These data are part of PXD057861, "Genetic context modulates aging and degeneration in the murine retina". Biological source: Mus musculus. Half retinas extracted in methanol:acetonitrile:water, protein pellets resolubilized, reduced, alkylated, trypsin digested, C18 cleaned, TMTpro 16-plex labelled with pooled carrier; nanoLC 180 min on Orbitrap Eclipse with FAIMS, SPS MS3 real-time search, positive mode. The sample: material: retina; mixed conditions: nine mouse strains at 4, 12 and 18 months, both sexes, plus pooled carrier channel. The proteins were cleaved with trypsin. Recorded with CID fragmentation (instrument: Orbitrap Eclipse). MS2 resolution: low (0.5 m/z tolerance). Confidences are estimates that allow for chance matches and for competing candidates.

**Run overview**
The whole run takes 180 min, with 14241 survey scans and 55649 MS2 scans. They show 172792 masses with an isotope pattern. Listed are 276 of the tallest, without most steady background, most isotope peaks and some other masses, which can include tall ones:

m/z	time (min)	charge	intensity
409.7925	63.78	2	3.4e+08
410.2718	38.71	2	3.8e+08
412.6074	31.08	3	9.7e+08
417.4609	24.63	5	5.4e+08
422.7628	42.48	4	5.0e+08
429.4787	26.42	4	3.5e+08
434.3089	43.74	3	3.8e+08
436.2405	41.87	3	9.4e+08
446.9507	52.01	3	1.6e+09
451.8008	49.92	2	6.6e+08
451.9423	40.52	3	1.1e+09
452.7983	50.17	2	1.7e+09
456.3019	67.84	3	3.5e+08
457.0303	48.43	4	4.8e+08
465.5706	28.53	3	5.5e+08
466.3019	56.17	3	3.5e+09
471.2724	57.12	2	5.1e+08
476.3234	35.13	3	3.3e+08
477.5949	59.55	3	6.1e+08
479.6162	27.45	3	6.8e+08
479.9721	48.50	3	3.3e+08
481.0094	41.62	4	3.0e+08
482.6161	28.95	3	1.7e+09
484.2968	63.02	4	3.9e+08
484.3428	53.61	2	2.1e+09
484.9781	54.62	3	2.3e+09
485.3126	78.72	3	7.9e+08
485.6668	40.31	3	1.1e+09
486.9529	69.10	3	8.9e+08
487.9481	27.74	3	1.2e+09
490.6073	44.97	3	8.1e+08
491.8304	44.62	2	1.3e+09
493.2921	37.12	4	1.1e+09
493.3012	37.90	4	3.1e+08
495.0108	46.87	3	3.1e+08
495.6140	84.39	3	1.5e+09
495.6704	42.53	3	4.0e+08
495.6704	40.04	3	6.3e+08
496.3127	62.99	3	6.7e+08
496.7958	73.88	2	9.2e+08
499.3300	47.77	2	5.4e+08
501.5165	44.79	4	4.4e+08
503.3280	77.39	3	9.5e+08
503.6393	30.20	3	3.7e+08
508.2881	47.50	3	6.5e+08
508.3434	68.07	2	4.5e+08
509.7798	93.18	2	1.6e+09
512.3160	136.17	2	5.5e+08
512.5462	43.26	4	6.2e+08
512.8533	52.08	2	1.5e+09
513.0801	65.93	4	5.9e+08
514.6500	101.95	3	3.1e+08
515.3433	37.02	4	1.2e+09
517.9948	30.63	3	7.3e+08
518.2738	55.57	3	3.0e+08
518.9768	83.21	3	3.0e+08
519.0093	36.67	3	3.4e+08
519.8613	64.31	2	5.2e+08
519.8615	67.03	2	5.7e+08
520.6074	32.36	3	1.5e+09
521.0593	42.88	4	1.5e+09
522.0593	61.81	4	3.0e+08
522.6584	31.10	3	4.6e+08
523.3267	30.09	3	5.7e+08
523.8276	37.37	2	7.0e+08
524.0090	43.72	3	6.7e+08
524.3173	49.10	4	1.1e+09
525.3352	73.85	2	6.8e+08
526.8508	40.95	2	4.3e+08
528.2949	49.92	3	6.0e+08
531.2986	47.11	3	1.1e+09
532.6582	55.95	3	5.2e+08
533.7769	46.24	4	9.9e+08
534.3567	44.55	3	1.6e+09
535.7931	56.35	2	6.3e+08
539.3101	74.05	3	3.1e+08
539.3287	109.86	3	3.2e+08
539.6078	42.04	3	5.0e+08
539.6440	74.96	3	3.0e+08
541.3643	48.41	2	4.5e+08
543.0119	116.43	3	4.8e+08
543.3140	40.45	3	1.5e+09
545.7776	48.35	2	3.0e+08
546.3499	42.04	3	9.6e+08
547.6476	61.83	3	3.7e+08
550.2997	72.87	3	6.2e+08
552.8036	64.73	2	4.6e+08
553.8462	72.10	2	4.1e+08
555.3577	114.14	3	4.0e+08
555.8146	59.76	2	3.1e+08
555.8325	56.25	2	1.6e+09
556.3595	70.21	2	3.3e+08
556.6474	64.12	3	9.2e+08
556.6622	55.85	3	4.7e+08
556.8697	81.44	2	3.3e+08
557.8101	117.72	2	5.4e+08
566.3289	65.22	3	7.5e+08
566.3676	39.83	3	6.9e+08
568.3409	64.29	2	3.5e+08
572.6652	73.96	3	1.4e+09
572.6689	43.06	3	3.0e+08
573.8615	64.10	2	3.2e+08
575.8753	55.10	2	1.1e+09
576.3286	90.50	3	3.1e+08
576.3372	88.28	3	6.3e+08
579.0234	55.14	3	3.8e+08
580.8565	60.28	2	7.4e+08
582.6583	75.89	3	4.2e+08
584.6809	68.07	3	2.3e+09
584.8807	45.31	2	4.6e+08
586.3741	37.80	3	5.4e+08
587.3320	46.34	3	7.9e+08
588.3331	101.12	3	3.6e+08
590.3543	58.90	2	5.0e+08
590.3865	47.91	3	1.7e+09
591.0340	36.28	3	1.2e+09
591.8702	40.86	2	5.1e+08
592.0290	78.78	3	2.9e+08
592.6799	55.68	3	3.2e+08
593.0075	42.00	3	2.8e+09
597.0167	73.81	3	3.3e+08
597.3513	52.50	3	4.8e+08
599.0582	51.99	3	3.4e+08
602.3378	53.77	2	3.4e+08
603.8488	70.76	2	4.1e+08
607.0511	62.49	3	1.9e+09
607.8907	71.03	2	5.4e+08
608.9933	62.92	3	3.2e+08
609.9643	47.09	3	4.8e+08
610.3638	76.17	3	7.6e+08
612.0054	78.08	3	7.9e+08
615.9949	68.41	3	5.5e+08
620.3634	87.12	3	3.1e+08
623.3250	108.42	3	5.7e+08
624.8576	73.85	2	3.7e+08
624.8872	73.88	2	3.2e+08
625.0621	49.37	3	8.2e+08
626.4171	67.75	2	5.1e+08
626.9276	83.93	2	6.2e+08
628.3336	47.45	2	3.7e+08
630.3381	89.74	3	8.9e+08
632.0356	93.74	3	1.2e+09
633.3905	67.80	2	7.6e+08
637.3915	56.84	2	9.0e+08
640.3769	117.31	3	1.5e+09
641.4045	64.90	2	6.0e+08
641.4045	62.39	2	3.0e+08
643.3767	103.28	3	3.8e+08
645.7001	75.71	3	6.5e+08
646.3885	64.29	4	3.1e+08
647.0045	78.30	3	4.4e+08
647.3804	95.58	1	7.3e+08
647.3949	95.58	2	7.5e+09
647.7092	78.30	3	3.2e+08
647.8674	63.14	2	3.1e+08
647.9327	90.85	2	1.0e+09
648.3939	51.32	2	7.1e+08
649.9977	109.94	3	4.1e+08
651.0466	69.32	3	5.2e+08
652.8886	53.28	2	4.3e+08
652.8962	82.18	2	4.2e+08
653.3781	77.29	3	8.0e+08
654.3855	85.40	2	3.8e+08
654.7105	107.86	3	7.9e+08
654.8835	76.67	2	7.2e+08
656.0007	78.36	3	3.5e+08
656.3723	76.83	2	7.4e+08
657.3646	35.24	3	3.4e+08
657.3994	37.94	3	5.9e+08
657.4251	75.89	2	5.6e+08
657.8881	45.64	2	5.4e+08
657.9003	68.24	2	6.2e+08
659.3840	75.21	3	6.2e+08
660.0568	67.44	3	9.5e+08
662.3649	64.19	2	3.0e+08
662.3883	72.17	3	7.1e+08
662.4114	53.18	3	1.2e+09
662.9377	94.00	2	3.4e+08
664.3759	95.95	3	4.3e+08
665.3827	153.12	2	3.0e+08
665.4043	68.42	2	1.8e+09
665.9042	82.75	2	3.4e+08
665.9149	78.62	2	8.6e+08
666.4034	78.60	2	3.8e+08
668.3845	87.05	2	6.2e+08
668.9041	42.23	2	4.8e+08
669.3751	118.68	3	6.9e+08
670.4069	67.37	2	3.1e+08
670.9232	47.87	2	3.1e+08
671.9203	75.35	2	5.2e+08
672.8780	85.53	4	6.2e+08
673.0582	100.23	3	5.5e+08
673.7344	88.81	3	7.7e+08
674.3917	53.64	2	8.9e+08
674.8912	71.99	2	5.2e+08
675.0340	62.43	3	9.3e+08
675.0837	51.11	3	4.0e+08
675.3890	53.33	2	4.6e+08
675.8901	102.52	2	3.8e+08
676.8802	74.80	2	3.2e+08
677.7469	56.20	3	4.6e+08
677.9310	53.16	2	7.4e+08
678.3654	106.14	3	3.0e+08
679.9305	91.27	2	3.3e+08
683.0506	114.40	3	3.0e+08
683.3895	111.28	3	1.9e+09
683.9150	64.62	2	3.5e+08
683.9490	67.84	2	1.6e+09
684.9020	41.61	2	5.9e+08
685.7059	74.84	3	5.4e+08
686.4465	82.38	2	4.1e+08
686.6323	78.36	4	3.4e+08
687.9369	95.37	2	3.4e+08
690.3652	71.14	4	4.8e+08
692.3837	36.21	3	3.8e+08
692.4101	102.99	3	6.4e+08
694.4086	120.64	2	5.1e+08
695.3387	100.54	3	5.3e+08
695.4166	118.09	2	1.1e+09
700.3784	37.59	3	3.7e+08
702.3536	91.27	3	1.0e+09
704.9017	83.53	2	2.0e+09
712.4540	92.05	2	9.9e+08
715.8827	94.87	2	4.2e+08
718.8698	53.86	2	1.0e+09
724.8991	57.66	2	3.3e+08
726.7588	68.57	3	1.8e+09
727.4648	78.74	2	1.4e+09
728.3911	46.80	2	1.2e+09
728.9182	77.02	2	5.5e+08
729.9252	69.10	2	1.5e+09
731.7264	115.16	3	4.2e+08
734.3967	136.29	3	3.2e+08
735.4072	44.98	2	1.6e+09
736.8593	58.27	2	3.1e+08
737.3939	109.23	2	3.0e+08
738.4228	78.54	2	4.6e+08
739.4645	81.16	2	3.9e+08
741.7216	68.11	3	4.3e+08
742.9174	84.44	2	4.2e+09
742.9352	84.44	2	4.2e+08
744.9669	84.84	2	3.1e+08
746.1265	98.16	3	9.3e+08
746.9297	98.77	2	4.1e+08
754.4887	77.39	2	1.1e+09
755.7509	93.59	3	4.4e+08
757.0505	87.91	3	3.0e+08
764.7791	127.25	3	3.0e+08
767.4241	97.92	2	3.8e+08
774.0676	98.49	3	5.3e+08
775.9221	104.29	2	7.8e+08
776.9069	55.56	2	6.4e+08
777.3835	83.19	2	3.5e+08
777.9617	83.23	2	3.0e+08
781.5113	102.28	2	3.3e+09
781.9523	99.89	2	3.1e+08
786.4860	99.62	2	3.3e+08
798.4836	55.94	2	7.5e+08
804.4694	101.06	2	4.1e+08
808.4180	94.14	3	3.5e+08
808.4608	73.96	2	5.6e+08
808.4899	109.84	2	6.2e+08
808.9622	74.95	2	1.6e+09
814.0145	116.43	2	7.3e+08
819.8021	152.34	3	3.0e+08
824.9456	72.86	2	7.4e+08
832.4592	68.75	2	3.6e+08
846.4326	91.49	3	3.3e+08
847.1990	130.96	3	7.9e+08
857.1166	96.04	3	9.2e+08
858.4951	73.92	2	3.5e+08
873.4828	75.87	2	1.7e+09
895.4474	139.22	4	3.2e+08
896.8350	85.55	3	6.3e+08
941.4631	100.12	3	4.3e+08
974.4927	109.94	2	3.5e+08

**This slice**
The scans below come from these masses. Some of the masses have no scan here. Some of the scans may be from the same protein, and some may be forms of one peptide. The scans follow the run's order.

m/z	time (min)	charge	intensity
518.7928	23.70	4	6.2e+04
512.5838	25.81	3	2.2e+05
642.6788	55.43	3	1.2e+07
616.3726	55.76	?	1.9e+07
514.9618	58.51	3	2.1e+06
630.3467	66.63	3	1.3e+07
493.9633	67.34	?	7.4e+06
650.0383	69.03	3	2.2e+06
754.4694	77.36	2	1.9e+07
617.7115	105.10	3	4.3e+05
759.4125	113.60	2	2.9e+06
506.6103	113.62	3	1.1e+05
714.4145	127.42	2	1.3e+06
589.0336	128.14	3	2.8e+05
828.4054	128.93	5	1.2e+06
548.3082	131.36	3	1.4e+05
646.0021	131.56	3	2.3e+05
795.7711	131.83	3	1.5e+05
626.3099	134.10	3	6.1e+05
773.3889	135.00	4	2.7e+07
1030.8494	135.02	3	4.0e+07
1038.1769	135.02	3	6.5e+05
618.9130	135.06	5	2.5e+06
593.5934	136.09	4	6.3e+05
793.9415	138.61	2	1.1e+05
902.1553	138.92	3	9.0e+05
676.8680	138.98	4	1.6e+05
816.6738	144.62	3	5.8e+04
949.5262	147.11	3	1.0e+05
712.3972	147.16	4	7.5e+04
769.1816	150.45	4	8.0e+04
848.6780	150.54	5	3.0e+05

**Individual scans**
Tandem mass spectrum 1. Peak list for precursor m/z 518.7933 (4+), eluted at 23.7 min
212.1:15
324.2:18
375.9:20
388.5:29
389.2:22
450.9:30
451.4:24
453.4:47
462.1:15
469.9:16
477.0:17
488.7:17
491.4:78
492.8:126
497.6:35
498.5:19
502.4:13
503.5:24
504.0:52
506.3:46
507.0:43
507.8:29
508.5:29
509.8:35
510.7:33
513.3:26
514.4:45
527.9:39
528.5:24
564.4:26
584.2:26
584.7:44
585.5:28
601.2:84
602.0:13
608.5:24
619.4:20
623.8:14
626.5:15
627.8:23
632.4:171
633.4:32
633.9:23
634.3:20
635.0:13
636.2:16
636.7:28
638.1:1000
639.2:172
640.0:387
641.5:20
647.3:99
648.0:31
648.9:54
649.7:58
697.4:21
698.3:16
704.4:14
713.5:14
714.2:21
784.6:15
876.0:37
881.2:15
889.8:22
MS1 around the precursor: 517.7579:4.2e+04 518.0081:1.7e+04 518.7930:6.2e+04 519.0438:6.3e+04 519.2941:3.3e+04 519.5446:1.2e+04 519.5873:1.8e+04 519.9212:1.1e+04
Ranking:
- (+304.21)-ADREEHTQPK(+304.21)PR 95%
Protein: LIM domain and actin-binding protein 1 (Lima1, Q9ERG0)
Marked peaks: 648.9 [y8++] | 491.4 [b2] | 647.3 [b3] | 601.2 [b10+++] | 640.0 [y8-H2O++]

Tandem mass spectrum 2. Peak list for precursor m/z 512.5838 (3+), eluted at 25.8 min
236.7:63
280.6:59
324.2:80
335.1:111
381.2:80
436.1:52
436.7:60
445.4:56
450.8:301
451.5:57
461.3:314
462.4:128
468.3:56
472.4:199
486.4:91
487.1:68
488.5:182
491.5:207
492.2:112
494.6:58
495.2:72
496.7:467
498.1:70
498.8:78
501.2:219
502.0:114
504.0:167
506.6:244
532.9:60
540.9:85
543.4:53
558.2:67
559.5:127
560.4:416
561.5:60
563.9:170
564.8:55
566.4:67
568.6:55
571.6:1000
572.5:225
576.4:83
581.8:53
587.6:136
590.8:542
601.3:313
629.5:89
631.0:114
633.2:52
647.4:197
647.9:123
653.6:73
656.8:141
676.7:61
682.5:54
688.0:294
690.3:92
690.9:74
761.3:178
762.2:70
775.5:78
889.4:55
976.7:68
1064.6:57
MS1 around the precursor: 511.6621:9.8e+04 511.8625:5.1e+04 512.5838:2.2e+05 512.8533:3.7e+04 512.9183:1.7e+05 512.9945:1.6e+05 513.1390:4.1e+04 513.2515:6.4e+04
Ranking:
- (+304.21)-GVVSQC(+57.02)EHC(+57.02)R 99%
Protein: Zinc finger MYM-type protein 3 (Zmym3, Q9JLM4)
Marked peaks: 335.1 [y2] | 472.4 [y3] | 236.7 [y3++] | 601.3 [y4] | 761.3 [y5] | 381.2 [y5++] | 889.4 [y6] | 445.4 [y6++] | 461.3 [b2] | 560.4 [b3] | 647.4 [b4] | 775.5 [b5] | 468.3 [b6++] | 1064.6 [b7] | 532.9 [b7++] | 506.6 [precursor-H2O+++] | 462.4 [b2 isotope] | 561.5 [b3 isotope] | 762.2 [y5 isotope]

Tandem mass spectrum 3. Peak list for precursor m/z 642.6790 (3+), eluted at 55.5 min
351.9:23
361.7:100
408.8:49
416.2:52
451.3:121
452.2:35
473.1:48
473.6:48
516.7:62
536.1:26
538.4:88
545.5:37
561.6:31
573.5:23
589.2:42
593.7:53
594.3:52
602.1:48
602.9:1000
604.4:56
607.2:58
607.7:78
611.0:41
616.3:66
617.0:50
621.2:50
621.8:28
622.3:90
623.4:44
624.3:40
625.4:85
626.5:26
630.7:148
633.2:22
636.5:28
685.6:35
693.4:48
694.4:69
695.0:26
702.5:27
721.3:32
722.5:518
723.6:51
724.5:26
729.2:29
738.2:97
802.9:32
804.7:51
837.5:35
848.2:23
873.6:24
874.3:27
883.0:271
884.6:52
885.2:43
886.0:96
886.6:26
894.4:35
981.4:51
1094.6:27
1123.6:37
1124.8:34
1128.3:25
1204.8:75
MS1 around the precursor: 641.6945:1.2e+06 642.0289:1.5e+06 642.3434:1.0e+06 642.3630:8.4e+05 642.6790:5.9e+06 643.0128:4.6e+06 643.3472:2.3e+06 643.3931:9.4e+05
Ranking: unknown

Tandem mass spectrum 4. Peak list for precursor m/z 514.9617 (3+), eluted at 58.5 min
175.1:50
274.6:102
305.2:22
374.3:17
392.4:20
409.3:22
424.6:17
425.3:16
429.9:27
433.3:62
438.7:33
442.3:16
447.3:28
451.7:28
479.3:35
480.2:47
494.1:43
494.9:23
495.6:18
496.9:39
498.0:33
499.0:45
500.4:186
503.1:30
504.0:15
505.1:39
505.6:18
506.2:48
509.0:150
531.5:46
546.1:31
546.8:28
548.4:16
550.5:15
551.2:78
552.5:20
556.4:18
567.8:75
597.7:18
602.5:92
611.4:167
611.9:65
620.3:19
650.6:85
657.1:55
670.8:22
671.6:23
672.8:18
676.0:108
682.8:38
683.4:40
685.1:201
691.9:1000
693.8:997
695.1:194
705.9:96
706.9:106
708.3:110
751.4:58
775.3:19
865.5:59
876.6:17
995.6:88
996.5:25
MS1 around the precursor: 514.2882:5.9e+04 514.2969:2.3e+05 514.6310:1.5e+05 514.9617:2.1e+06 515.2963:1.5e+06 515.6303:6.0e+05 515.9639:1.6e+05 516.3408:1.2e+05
Ranking:
- (+304.21)-SRPFTVAASFR 99%
Protein: LIM domain and actin-binding protein 1 (Lima1, Q9ERG0)
Marked peaks: 175.1 [y1] | 409.3 [y3] | 480.2 [y4] | 551.2 [y5] | 751.4 [y7] | 995.6 [y9] | 548.4 [b2] | 274.6 [b2++] | 447.3 [b5++] | 496.9 [b6++] | 611.4 [b9++] | 685.1 [b10++] | 602.5 [b9-H2O++] | 676.0 [b10-H2O++] | 509.0 [precursor-H2O+++] | 996.5 [y9 isotope]

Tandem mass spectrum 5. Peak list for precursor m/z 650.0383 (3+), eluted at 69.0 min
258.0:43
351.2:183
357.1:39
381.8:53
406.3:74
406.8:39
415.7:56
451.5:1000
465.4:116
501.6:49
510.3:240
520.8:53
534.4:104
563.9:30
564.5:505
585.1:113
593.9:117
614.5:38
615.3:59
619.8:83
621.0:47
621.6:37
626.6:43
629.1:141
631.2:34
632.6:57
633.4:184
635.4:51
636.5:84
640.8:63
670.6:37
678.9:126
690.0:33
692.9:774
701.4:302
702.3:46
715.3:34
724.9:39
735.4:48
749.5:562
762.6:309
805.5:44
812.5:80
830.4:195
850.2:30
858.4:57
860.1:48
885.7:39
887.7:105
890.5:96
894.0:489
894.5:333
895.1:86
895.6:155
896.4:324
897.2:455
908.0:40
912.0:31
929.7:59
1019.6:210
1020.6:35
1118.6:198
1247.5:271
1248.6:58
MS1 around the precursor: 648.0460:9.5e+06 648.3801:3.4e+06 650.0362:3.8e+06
Ranking:
- (+304.21)-TQVEQEVEHLK(+304.21) 99%
Protein: Optineurin (Optn, Q8K3K8)
Marked peaks: 451.5 [y1] | 564.5 [y2] | 701.4 [y3] | 351.2 [y3++] | 830.4 [y4] | 929.7 [y5] | 465.4 [y5++] | 593.9 [y7++] | 406.3 [b1] | 534.4 [b2] | 633.4 [b3] | 762.6 [b4] | 890.5 [b5] | 1019.6 [b6] | 510.3 [b6++] | 1118.6 [b7] | 1247.5 [b8] | 692.9 [b9++] | 749.5 [b10++] | 812.5 [y4-H2O] | 585.1 [y7-H2O++] | 702.3 [y3 isotope] | 1020.6 [b6 isotope] | 1248.6 [b8 isotope]

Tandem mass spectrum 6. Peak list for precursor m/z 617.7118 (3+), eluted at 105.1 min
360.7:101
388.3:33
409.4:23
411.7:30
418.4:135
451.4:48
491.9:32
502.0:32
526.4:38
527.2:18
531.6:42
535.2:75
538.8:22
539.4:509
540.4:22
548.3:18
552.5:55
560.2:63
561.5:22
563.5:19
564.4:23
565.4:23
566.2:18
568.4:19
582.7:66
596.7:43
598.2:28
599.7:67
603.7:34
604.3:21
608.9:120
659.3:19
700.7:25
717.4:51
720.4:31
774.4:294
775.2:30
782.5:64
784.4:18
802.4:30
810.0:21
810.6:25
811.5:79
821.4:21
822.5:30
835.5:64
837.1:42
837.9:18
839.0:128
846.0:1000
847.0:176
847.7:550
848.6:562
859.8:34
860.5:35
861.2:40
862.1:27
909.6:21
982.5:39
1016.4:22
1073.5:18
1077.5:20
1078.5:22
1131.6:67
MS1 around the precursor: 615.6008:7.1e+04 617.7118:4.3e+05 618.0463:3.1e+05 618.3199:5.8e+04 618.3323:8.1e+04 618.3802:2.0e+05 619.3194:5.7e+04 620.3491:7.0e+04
Ranking:
- (+304.21)-ILQDLEDK(+304.21)IR 99%
Protein: Pleckstrin homology domain-containing family A member 7 (Plekha7, Q3UIL6)
Marked peaks: 720.4 [y3] | 360.7 [y3++] | 835.5 [y4] | 539.4 [y6++] | 717.4 [y9++] | 774.4 [b4] | 1131.6 [b7] | 782.5 [b8++] | 839.0 [b9++] | 418.4 [y4++ or b1]

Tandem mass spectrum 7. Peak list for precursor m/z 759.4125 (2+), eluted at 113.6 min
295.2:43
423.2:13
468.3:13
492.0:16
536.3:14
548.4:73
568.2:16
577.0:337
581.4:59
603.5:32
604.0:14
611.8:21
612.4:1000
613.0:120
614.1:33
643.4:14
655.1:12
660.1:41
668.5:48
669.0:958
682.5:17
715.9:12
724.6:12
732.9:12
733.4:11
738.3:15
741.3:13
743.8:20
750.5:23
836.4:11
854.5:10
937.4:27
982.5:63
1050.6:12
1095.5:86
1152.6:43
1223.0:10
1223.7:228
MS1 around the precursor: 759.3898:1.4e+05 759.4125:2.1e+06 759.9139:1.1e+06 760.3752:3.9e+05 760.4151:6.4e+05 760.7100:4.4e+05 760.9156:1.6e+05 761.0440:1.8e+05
Ranking:
- (+304.21)-YITGDQLGALY 90%
Protein: Gamma-enolase (Eno2, P17183)
Marked peaks: 295.2 [y2] | 937.4 [y9] | 468.3 [b1] | 581.4 [b2] | 854.5 [b5] | 982.5 [b6] | 1095.5 [b7] | 1152.6 [b8] | 1223.7 [b9] | 750.5 [precursor-H2O++]

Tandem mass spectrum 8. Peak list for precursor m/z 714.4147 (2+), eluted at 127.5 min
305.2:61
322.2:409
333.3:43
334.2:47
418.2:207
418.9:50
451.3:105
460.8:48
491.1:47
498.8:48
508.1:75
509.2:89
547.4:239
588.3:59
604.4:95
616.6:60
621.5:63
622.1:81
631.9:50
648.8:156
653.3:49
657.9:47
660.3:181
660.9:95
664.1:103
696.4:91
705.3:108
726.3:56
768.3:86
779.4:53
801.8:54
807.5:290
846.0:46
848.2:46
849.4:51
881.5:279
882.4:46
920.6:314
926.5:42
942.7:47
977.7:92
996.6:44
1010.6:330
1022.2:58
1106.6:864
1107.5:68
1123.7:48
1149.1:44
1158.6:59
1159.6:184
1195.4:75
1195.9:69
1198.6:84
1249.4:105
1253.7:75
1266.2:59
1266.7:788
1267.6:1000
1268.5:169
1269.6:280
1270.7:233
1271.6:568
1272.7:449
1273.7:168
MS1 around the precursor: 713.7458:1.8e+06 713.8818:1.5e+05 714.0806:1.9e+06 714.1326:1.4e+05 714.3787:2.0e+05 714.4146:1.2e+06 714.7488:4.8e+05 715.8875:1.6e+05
Ranking:
- (+304.21)-LELFLGEFR 99%
Protein: Protein phosphatase 1E (Ppm1e, Q80TL0)
Marked peaks: 322.2 [y2] | 451.3 [y3] | 621.5 [y5] | 768.3 [y6] | 881.5 [y7] | 1010.6 [y8] | 547.4 [b2] | 660.3 [b3] | 807.5 [b4] | 920.6 [b5] | 977.7 [b6] | 1106.6 [b7] | 1253.7 [b8] | 305.2 [y2-NH3] | 604.4 [y5-NH3] | 705.3 [precursor-H2O++] | 882.4 [y7 isotope] | 1107.5 [b7 isotope]

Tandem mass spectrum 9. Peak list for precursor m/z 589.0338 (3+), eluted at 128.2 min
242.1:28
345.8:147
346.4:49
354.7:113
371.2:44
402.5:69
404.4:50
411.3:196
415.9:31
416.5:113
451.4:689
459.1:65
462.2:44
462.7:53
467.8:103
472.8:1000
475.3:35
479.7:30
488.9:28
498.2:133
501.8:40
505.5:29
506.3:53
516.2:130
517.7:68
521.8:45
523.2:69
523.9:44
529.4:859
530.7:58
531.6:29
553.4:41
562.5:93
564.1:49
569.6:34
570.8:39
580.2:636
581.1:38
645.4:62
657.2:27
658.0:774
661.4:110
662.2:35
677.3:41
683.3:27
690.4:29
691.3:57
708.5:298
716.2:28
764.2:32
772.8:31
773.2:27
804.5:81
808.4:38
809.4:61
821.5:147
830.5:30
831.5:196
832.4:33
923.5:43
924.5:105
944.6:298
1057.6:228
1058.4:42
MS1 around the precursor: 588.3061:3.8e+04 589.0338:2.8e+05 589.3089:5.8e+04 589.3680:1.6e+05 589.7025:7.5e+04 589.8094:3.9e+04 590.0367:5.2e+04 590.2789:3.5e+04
Ranking:
- (+304.21)-VIQWLLQEK(+304.21) 99%
Protein: Activating transcription factor 7-interacting protein 1 (Atf7ip, Q7TT18)
Marked peaks: 451.4 [y1] | 580.2 [y2] | 708.5 [y3] | 354.7 [y3++] | 821.5 [y4] | 411.3 [y4++] | 467.8 [y5++] | 404.4 [b1] | 645.4 [b3] | 831.5 [b4] | 416.5 [b4++] | 944.6 [b5] | 472.8 [b5++] | 1057.6 [b6] | 529.4 [b6++] | 658.0 [b8++] | 690.4 [y3-H2O] | 691.3 [y3-NH3] | 804.5 [y4-NH3] | 581.1 [y2 isotope] | 832.4 [b4 isotope]

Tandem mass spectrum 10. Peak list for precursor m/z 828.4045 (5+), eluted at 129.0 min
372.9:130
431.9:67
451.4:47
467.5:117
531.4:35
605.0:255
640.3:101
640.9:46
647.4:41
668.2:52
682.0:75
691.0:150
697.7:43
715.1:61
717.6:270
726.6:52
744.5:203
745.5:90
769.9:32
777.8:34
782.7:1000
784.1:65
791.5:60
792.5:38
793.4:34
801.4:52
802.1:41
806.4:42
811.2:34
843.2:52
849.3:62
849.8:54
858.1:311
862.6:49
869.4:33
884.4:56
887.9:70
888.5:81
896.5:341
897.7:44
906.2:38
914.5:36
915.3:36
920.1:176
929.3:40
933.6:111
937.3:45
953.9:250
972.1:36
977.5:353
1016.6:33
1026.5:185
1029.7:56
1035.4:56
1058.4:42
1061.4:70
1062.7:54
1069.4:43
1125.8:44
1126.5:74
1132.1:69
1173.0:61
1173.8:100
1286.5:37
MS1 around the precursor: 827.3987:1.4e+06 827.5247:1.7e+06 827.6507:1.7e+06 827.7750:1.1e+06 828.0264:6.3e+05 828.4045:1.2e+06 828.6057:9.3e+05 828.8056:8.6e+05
Ranking:
- (+304.21)-EIEDAAQFATADPEPPLEELGYHIYSSDPPFEVR selected as M+1 90%
Protein: Pyruvate dehydrogenase E1 component subunit alpha, somatic form, mitochondrial (Pdha1, P35486)
Marked peaks: 647.4 [y5] | 744.5 [y6] | 372.9 [y6++] | 782.7 [y20+++] | 858.1 [y22+++] | 896.5 [y23+++] | 920.1 [y24+++] | 953.9 [y25+++] | 977.5 [y26+++] | 1026.5 [y27+++] | 791.5 [b4] | 862.6 [b5] | 933.6 [b6] | 467.5 [b6++] | 605.0 [b8++] | 640.3 [b9++] | 691.0 [b10++] | 745.5 [y6 isotope] | 792.5 [b4 isotope]

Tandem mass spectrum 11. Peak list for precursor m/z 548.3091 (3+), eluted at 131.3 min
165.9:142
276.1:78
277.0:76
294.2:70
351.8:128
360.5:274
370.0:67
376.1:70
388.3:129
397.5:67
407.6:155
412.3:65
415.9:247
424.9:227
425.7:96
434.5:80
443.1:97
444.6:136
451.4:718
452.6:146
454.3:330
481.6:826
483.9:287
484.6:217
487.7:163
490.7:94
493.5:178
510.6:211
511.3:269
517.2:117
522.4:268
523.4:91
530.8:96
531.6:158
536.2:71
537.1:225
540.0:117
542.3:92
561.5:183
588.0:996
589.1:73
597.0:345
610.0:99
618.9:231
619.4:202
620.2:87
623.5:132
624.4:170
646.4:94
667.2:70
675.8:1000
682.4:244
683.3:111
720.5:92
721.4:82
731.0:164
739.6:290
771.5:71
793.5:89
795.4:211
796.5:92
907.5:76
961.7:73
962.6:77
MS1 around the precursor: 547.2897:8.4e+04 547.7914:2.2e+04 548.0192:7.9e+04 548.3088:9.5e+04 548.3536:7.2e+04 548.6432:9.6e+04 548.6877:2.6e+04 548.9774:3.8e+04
Ranking:
- (+304.21)-VTNTQIFQLQF 90%
Protein: Auxilin (Dnajc6, Q80TZ3)
Marked peaks: 165.9 [y1] | 294.2 [y2] | 682.4 [y5] | 795.4 [y6] | 619.4 [b3] | 720.5 [b4] | 424.9 [b5++] | 961.7 [b6] | 481.6 [b6++] | 618.9 [b8++] | 675.8 [b9++] | 739.6 [b10++] | 276.1 [y2-H2O] | 517.2 [y4-H2O] | 415.9 [b5-H2O++] | 610.0 [b8-H2O++] | 376.1 [a1] | 542.3 [precursor-H2O+++] | 683.3 [y5 isotope] | 796.5 [y6 isotope]

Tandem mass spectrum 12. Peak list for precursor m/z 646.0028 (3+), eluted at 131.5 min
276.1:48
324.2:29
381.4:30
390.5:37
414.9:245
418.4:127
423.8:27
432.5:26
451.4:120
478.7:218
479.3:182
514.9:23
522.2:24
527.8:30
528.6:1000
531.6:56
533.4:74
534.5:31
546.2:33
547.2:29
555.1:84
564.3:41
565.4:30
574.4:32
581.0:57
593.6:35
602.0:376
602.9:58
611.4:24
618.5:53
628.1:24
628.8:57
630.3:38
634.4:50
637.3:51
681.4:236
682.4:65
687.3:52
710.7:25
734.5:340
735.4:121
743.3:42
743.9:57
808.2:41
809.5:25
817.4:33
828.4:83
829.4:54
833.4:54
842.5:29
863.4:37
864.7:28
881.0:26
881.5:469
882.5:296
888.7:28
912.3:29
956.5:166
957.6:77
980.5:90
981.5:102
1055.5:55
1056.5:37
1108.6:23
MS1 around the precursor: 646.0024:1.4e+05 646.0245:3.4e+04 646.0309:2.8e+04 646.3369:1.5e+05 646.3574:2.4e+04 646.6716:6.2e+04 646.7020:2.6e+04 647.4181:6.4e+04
Ranking:
- (+304.21)-DNFFQVFSPVFER 99%
Protein: DnaJ homolog subfamily C member 2 (Dnajc2, P54103)
Marked peaks: 451.4 [y3] | 324.2 [y5++] | 734.5 [y6] | 980.5 [y8] | 1108.6 [y9] | 555.1 [y9++] | 681.4 [b3] | 828.4 [b4] | 414.9 [b4++] | 956.5 [b5] | 478.7 [b5++] | 528.6 [b6++] | 602.0 [b7++] | 863.4 [y7-H2O] | 881.5 [y7 or b12++] | 682.4 [b3 isotope] | 735.4 [y6 isotope] | 829.4 [b4 isotope] | 957.6 [b5 isotope]

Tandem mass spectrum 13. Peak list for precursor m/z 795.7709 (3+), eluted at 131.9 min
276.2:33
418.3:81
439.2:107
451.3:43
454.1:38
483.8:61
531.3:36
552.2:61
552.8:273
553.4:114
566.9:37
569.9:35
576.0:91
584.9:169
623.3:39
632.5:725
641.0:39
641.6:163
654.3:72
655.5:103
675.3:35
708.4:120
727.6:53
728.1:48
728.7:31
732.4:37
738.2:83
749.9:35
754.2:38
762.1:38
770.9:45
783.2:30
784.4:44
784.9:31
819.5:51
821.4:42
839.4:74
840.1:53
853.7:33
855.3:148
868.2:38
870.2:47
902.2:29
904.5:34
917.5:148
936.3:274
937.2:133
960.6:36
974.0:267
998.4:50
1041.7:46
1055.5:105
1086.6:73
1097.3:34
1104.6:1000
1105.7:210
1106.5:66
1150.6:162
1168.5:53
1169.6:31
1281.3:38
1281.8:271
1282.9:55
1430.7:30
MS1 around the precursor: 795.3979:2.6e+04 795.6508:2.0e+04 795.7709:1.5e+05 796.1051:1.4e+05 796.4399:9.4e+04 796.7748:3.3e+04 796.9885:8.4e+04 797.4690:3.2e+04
Ranking:
- (+304.21)-IIGSSGFDSIPADLGVLYTR 99%
Protein: Saccharopine dehydrogenase-like oxidoreductase (Sccpdh, Q8R127)
Marked peaks: 276.2 [y2] | 439.2 [y3] | 708.4 [y6] | 821.4 [y7] | 1104.6 [y10] | 552.8 [y10++] | 418.3 [b1] | 531.3 [b2] | 675.3 [b4] | 819.5 [b6] | 1168.5 [b9] | 584.9 [b9++] | 1281.8 [b10] | 641.6 [b10++] | 839.4 [b14++] | 868.2 [b15++] | 917.5 [b16++] | 974.0 [b17++] | 1055.5 [b18++] | 1086.6 [y10-H2O] | 1150.6 [b9-H2O] | 632.5 [b10-H2O++] | 1105.7 [y10 isotope] | 1169.6 [b9 isotope] | 1282.9 [b10 isotope]

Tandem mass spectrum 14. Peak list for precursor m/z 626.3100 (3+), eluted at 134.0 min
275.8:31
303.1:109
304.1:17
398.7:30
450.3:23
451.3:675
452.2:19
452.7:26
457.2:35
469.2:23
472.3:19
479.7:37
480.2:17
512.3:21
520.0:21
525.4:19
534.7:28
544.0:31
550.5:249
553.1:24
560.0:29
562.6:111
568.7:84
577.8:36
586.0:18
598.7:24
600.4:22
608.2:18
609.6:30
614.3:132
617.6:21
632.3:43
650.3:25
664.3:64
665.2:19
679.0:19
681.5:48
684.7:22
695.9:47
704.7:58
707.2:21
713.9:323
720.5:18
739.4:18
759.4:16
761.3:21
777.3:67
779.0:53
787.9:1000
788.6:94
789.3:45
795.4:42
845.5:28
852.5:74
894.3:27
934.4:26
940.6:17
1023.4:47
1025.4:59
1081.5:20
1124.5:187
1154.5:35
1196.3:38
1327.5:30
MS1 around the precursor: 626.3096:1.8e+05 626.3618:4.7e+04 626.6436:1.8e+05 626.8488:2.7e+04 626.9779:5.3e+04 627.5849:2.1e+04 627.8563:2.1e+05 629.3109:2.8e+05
Ranking:
- (+42.01)-MEPSYGGGLFDMVK(+304.21) 99%
Protein: Auxilin (Dnajc6, Q80TZ3)
Marked peaks: 451.3 [y1] | 550.5 [y2] | 275.8 [y2++] | 681.5 [y3] | 614.3 [y9++] | 695.9 [y10++] | 787.9 [y12++] | 852.5 [y13++] | 303.1 [b2] | 650.3 [b5] | 707.2 [b6] | 934.4 [b9] | 1081.5 [b10] | 1327.5 [b12] | 713.9 [b13++] | 469.2 [b4-H2O] | 632.3 [b5-H2O] | 452.2 [y1 isotope]

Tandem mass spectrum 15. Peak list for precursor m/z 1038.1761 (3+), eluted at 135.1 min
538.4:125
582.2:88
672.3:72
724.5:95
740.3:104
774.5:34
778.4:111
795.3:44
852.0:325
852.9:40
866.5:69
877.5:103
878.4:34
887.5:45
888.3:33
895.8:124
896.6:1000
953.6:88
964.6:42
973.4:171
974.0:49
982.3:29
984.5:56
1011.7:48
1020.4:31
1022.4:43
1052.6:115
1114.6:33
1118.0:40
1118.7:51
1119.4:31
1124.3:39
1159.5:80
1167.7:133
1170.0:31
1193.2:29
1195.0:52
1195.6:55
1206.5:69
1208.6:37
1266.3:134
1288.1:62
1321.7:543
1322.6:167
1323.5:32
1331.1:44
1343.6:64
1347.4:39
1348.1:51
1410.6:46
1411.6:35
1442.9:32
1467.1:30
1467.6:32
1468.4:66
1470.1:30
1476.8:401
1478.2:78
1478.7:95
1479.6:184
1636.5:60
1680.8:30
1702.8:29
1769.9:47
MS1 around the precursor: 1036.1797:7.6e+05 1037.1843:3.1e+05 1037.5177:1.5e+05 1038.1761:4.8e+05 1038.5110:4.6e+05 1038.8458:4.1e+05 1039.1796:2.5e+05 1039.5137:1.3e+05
Ranking:
- (+304.21)-NYPVVSIEDPFDQDDWAAWSK(+304.21) with a sodium ion in place of a proton (+21.982 Da) (unlocalised) 90%
Protein: Gamma-enolase (Eno2, P17183)
Marked peaks: 538.4 [y2] | 724.5 [y3] | 866.5 [y5] | 1052.6 [y6] | 1167.7 [y7] | 1410.6 [y9] | 896.6 [y12++] | 1118.7 [y16++] | 1266.3 [y19++] | 582.2 [b2] | 778.4 [b4] | 877.5 [b5] | 1206.5 [b8] | 1321.7 [b9] | 1702.8 [b12] | 852.0 [b12++] | 973.4 [b14++] | 1195.0 [b18++] | 1288.1 [b19++] | 887.5 [y12-H2O++] | 1208.6 [y18-H2O++] | 878.4 [b5 isotope] | 1322.6 [b9 isotope] | 1411.6 [y9 isotope]

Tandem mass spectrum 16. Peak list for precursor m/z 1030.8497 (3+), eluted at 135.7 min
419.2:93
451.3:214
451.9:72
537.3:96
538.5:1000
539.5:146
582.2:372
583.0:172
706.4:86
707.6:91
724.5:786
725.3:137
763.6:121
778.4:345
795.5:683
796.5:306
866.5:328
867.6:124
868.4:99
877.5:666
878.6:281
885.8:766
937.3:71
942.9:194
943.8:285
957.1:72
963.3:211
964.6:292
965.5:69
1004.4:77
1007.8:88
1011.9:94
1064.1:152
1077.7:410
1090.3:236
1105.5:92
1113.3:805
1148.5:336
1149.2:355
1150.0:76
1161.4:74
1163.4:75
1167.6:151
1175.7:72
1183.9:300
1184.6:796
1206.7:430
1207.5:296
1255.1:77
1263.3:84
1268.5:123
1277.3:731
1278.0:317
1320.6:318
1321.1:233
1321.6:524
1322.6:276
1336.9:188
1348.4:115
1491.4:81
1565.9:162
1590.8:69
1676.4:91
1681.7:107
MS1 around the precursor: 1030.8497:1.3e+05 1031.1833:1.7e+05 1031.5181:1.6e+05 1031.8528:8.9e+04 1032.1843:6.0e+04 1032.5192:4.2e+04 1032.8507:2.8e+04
Against scan 15, this peptide measures about 21.98 Da lighter. Recurring here: that scan's b2, b4, b5, b9, y2, y3, y5 and y7. Moved by the same mass, divided by the ion's charge: scan 15's b18++ to 1183.9, b19++ to 1277.3, y12++ to 885.8, y19++ to 1255.1.
Ranking:
- (+304.21)-NYPVVSIEDPFDQDDWAAWSK(+304.21) 99%
Protein: Gamma-enolase (Eno2, P17183)
Marked peaks: 451.3 [y1] | 538.5 [y2] | 724.5 [y3] | 795.5 [y4] | 866.5 [y5] | 1167.6 [y7] | 763.6 [y10++] | 885.8 [y12++] | 942.9 [y13++] | 1007.8 [y14++] | 1064.1 [y15++] | 1255.1 [y19++] | 1336.9 [y20++] | 419.2 [b1] | 582.2 [b2] | 778.4 [b4] | 877.5 [b5] | 964.6 [b6] | 1077.7 [b7] | 1321.6 [b9] | 1565.9 [b11] | 1113.3 [b16++] | 1148.5 [b17++] | 1183.9 [b18++] | 1277.3 [b19++] | 1320.6 [b20++] | 1206.7 [b8 or y18++] | 539.5 [y2 isotope] | 796.5 [y4 isotope] | 867.6 [y5 isotope] | 878.6 [b5 isotope] | 965.5 [b6 isotope] | 1322.6 [b9 isotope]

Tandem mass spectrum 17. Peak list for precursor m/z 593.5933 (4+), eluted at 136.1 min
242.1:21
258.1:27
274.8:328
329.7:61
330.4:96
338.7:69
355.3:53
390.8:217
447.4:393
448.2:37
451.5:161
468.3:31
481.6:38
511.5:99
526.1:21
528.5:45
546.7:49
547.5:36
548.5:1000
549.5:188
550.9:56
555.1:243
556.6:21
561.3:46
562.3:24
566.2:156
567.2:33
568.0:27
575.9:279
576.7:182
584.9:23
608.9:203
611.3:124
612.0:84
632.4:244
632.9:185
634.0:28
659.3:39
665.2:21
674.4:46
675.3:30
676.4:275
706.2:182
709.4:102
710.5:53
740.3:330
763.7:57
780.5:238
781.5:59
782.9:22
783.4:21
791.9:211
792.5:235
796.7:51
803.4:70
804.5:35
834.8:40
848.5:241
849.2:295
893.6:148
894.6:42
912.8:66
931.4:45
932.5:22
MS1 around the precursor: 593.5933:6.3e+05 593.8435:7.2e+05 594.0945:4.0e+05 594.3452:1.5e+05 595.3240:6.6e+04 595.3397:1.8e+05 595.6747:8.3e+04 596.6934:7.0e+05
Ranking:
- (+304.21)-YGALALQEIFDGIQPK(+304.21) 99%
Protein: Exportin-2 (Cse1l, Q9ERK4)
Marked peaks: 451.5 [y1] | 548.5 [y2] | 274.8 [y2++] | 338.7 [y3++] | 555.1 [y7++] | 611.3 [y8++] | 740.3 [y10++] | 468.3 [b1] | 709.4 [b4] | 780.5 [b5] | 390.8 [b5++] | 893.6 [b6] | 447.4 [b6++] | 511.5 [b7++] | 575.9 [b8++] | 632.4 [b9++] | 706.2 [b10++] | 791.9 [b12++] | 848.5 [b13++] | 676.4 [y3 or y9++] | 549.5 [y2 isotope] | 710.5 [b4 isotope] | 781.5 [b5 isotope] | 894.6 [b6 isotope]

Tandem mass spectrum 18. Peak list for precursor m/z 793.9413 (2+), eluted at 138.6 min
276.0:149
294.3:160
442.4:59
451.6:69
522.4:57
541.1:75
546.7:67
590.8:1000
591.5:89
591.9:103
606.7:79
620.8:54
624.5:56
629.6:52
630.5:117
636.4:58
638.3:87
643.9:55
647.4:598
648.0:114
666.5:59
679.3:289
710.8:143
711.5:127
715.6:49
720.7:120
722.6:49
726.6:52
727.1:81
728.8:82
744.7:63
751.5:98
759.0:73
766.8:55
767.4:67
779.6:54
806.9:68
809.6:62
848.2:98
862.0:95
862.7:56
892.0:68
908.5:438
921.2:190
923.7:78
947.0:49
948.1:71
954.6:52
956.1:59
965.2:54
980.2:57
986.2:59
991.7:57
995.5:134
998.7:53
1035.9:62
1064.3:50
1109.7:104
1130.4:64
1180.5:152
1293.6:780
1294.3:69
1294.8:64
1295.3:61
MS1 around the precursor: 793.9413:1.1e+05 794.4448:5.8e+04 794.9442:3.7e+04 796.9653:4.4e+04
Ranking:
- (+304.21)-YDLLVSNAIQF 99%
Protein: Exportin-2 (Cse1l, Q9ERK4)
Marked peaks: 294.3 [y2] | 679.3 [y6] | 809.6 [b4] | 908.5 [b5] | 995.5 [b6] | 1109.7 [b7] | 1180.5 [b8] | 1293.6 [b9] | 276.0 [y2-H2O]

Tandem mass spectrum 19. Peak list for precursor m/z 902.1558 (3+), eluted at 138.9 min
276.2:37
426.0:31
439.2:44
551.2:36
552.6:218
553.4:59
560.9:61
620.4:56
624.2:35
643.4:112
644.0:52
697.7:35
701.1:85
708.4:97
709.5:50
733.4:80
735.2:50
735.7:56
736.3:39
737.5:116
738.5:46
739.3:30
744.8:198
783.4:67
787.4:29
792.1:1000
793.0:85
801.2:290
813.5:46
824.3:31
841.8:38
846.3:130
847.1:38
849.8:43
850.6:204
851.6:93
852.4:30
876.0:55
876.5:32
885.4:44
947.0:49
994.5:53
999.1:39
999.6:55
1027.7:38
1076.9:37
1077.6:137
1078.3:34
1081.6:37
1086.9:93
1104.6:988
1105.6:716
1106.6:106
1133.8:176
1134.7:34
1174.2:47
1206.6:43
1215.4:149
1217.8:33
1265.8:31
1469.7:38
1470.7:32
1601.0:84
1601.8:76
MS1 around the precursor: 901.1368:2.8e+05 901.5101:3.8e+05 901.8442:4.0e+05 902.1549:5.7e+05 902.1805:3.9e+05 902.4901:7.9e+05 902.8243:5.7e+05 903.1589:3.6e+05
Compared with scan 13, the neutral mass is about 319.15 Da heavier. The peaks in common include that scan's y2, y3, y6 and y10. Shifted by that mass, divided by the ion's charge: that scan's b1 to 737.5 (b4 here), b2 to 850.6 (b5 here), b4 to 994.5 (b7 here), b9++ to 744.8 (b12++ here), b10 to 1601.0 (b13 here).
Ranking:
- (+304.21)-GVYIIGSSGFDSIPADLGVLYTR 99%
Protein: Saccharopine dehydrogenase-like oxidoreductase (Sccpdh, Q8R127)
Marked peaks: 276.2 [y2] | 439.2 [y3] | 552.6 [y4] | 708.4 [y6] | 1104.6 [y10] | 1217.8 [y11] | 737.5 [b4] | 850.6 [b5] | 994.5 [b7] | 1081.6 [b8] | 643.4 [b10++] | 701.1 [b11++] | 744.8 [b12++] | 1601.0 [b13] | 801.2 [b13++] | 849.8 [b14++] | 999.1 [b17++] | 1027.7 [b18++] | 1133.8 [b20++] | 1215.4 [b21++] | 1265.8 [b22++] | 792.1 [b13-H2O++] | 876.0 [b15-H2O++] | 553.4 [y4 isotope] | 709.5 [y6 isotope] | 738.5 [b4 isotope] | 851.6 [b5 isotope] | 1105.6 [y10 isotope] | 1601.8 [b13 isotope]

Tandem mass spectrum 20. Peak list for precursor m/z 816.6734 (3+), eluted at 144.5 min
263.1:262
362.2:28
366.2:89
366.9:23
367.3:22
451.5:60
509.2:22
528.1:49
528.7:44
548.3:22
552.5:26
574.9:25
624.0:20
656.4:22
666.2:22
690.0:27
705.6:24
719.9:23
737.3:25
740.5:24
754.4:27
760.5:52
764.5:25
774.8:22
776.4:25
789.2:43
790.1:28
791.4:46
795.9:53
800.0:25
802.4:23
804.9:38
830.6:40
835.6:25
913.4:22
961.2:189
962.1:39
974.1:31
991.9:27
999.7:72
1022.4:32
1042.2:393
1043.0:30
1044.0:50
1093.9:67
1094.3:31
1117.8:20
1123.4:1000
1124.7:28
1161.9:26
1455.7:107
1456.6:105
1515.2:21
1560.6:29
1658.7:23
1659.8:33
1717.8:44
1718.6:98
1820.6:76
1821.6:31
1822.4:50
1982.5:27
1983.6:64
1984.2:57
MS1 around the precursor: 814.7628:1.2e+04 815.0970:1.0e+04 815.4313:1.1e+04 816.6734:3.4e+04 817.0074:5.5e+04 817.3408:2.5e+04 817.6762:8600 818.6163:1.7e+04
Ranking: unidentified

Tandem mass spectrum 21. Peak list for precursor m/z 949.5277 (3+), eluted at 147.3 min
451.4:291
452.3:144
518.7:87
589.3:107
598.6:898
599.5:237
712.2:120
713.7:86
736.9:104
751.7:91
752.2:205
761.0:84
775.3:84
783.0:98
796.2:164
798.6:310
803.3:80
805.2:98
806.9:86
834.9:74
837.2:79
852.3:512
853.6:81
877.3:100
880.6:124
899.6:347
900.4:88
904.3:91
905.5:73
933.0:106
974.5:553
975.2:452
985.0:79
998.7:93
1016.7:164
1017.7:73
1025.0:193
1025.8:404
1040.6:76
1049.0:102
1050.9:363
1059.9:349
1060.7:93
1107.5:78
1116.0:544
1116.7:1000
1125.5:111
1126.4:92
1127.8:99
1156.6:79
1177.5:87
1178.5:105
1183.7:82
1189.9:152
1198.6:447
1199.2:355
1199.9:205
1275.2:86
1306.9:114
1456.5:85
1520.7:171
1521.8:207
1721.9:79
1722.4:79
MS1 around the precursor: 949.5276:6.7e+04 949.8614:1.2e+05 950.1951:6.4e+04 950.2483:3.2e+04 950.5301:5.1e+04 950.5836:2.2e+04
Ranking:
- (+304.21)-GQESVGSEVETLSIQVTSLFK(+304.21) 99%
Protein: Optineurin (Optn, Q8K3K8)
Marked peaks: 451.4 [y1] | 598.6 [y2] | 798.6 [y4] | 899.6 [y5] | 998.7 [y6] | 1177.5 [b9] | 1306.9 [b10] | 1520.7 [b12] | 761.0 [b12++] | 974.5 [b16++] | 1025.0 [b17++] | 1125.5 [b19++] | 1198.6 [b20++] | 752.2 [b12-H2O++] | 852.3 [b14-H2O++] | 1059.9 [b18-H2O++] | 1116.0 [b19-H2O++] | 1189.9 [b20-H2O++] | 599.5 [y2 isotope] | 900.4 [y5 isotope]

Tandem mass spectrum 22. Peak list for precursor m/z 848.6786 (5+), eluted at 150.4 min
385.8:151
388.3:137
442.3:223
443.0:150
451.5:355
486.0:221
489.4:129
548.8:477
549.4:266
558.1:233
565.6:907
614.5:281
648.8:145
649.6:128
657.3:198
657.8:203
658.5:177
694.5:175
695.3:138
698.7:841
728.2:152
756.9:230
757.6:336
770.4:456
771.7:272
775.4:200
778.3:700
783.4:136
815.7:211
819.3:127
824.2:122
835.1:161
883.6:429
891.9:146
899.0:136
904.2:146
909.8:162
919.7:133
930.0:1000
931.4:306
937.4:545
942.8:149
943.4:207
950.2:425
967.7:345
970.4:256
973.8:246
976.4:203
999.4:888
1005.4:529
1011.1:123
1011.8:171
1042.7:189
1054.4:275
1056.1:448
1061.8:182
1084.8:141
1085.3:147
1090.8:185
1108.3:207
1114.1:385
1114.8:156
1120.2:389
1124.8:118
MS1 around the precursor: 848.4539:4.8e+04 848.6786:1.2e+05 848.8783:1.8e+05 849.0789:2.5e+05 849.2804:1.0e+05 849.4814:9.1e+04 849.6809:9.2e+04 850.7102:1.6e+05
Ranking:
- (+304.21)-IAPALISSGISVVEQEK(+304.21)LDNLMLELDGTENK(+304.21) 90%
Protein: Gamma-enolase (Eno2, P17183)
Marked peaks: 451.5 [y1] | 565.6 [y2] | 694.5 [y3] | 967.7 [y6] | 1061.8 [y23+++] | 489.4 [b2] | 770.4 [b5] | 883.6 [b6] | 950.2 [b16++]

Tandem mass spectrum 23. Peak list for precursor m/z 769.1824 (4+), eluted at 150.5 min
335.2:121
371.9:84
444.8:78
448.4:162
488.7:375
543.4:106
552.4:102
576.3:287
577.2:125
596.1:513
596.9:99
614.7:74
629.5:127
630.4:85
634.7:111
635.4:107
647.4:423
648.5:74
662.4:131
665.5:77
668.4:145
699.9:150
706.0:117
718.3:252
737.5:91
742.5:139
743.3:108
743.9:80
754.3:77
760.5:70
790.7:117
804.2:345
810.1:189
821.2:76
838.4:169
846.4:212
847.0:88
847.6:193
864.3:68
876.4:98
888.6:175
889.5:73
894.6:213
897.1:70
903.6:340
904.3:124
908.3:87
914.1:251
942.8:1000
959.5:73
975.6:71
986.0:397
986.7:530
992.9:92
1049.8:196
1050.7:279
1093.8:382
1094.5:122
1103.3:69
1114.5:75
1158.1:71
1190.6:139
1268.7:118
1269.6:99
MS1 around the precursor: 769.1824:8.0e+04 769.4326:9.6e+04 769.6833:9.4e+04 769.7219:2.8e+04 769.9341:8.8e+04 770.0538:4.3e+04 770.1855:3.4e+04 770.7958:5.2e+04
Ranking:
- (+304.21)-IAASLQSQSPEYLLPVLIQAAQLC(+57.02)R 99%
Protein: Signal recognition particle subunit SRP72 (Srp72, F8VQC1)
Marked peaks: 335.2 [y2] | 448.4 [y3] | 576.3 [y4] | 718.3 [y6] | 846.4 [y7] | 959.5 [y8] | 1268.7 [y11] | 942.8 [y16++] | 986.0 [y17++] | 1093.8 [y19++] | 1158.1 [y20++] | 760.5 [b5] | 888.6 [b6] | 444.8 [b6++] | 975.6 [b7] | 1190.6 [b9] | 596.1 [b9++] | 790.7 [b12++] | 847.0 [b13++] | 903.6 [b14++] | 742.5 [b5-H2O] | 647.4 [b4 or y5] | 577.2 [y4 isotope] | 889.5 [b6 isotope] | 1269.6 [y11 isotope]

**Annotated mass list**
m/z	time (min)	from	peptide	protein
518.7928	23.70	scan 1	(+304.21)-ADREEHTQPK(+304.21)PR	Lima1
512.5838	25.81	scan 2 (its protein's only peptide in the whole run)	(+304.21)-GVVSQC(+57.02)EHC(+57.02)R	Zmym3 (rests on one peptide)
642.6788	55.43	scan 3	unlabelled	-
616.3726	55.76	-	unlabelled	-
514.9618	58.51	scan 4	(+304.21)-SRPFTVAASFR	Lima1
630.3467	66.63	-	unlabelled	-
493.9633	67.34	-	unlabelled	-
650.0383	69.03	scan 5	(+304.21)-TQVEQEVEHLK(+304.21)	Optn
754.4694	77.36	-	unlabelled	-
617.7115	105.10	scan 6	(+304.21)-ILQDLEDK(+304.21)IR	Plekha7
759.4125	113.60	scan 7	(+304.21)-YITGDQLGALY	Eno2
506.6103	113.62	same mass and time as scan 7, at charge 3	(+304.21)-YITGDQLGALY	Eno2
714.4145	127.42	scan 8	(+304.21)-LELFLGEFR	Ppm1e
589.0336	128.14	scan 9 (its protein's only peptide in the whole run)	(+304.21)-VIQWLLQEK(+304.21)	Atf7ip (rests on one peptide)
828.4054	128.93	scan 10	(+304.21)-EIEDAAQFATADPEPPLEELGYHIYSSDPPFEVR selected as M+1	Pdha1
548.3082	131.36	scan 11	(+304.21)-VTNTQIFQLQF	Dnajc6
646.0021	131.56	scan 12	(+304.21)-DNFFQVFSPVFER	Dnajc2
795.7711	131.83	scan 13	(+304.21)-IIGSSGFDSIPADLGVLYTR	Sccpdh
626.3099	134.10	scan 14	(+42.01)-MEPSYGGGLFDMVK(+304.21)	Dnajc6
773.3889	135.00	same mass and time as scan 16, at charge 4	(+304.21)-NYPVVSIEDPFDQDDWAAWSK(+304.21)	Eno2
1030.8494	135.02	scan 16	(+304.21)-NYPVVSIEDPFDQDDWAAWSK(+304.21)	Eno2
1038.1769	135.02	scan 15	(+304.21)-NYPVVSIEDPFDQDDWAAWSK(+304.21) + a sodium ion in place of a proton (+21.982 Da) (site open)	Eno2
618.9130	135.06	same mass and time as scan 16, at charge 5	(+304.21)-NYPVVSIEDPFDQDDWAAWSK(+304.21)	Eno2
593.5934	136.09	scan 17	(+304.21)-YGALALQEIFDGIQPK(+304.21)	Cse1l
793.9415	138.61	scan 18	(+304.21)-YDLLVSNAIQF	Cse1l
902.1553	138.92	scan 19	(+304.21)-GVYIIGSSGFDSIPADLGVLYTR	Sccpdh
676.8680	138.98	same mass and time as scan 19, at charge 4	(+304.21)-GVYIIGSSGFDSIPADLGVLYTR	Sccpdh
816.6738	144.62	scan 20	unlabelled	-
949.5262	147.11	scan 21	(+304.21)-GQESVGSEVETLSIQVTSLFK(+304.21)	Optn
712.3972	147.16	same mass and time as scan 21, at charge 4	(+304.21)-GQESVGSEVETLSIQVTSLFK(+304.21)	Optn
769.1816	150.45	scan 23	(+304.21)-IAASLQSQSPEYLLPVLIQAAQLC(+57.02)R	Srp72
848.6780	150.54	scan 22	(+304.21)-IAPALISSGISVVEQEK(+304.21)LDNLMLELDGTENK(+304.21)	Eno2

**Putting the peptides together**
- Scans 1 and 4: 2 peptides of LIM domain and actin-binding protein 1 (Lima1, Q9ERG0). These scans cover residues 118-129 and 586-596 of its 753 residues.
- Scans 5 and 21: 2 peptides of Optineurin (Optn, Q8K3K8). These scans cover residues 144-154 and 294-314 of its 584 residues.
- Scans 7, 15, 16 and 22: 3 peptides of Gamma-enolase (Eno2, P17183). These scans cover residues 73-103, 270-280 and 286-306 of its 434 residues.
- Scans 11 and 14: 2 peptides of Auxilin (Dnajc6, Q80TZ3). These scans cover residues 39-52 and 340-350 of its 938 residues.
- Scans 13 and 19: 2 peptides of Saccharopine dehydrogenase-like oxidoreductase (Sccpdh, Q8R127). These scans cover residues 145-167 of its 429 residues.
- Scans 17 and 18: 2 peptides of Exportin-2 (Cse1l, Q9ERK4). These scans cover residues 310-320 and 801-816 of its 971 residues.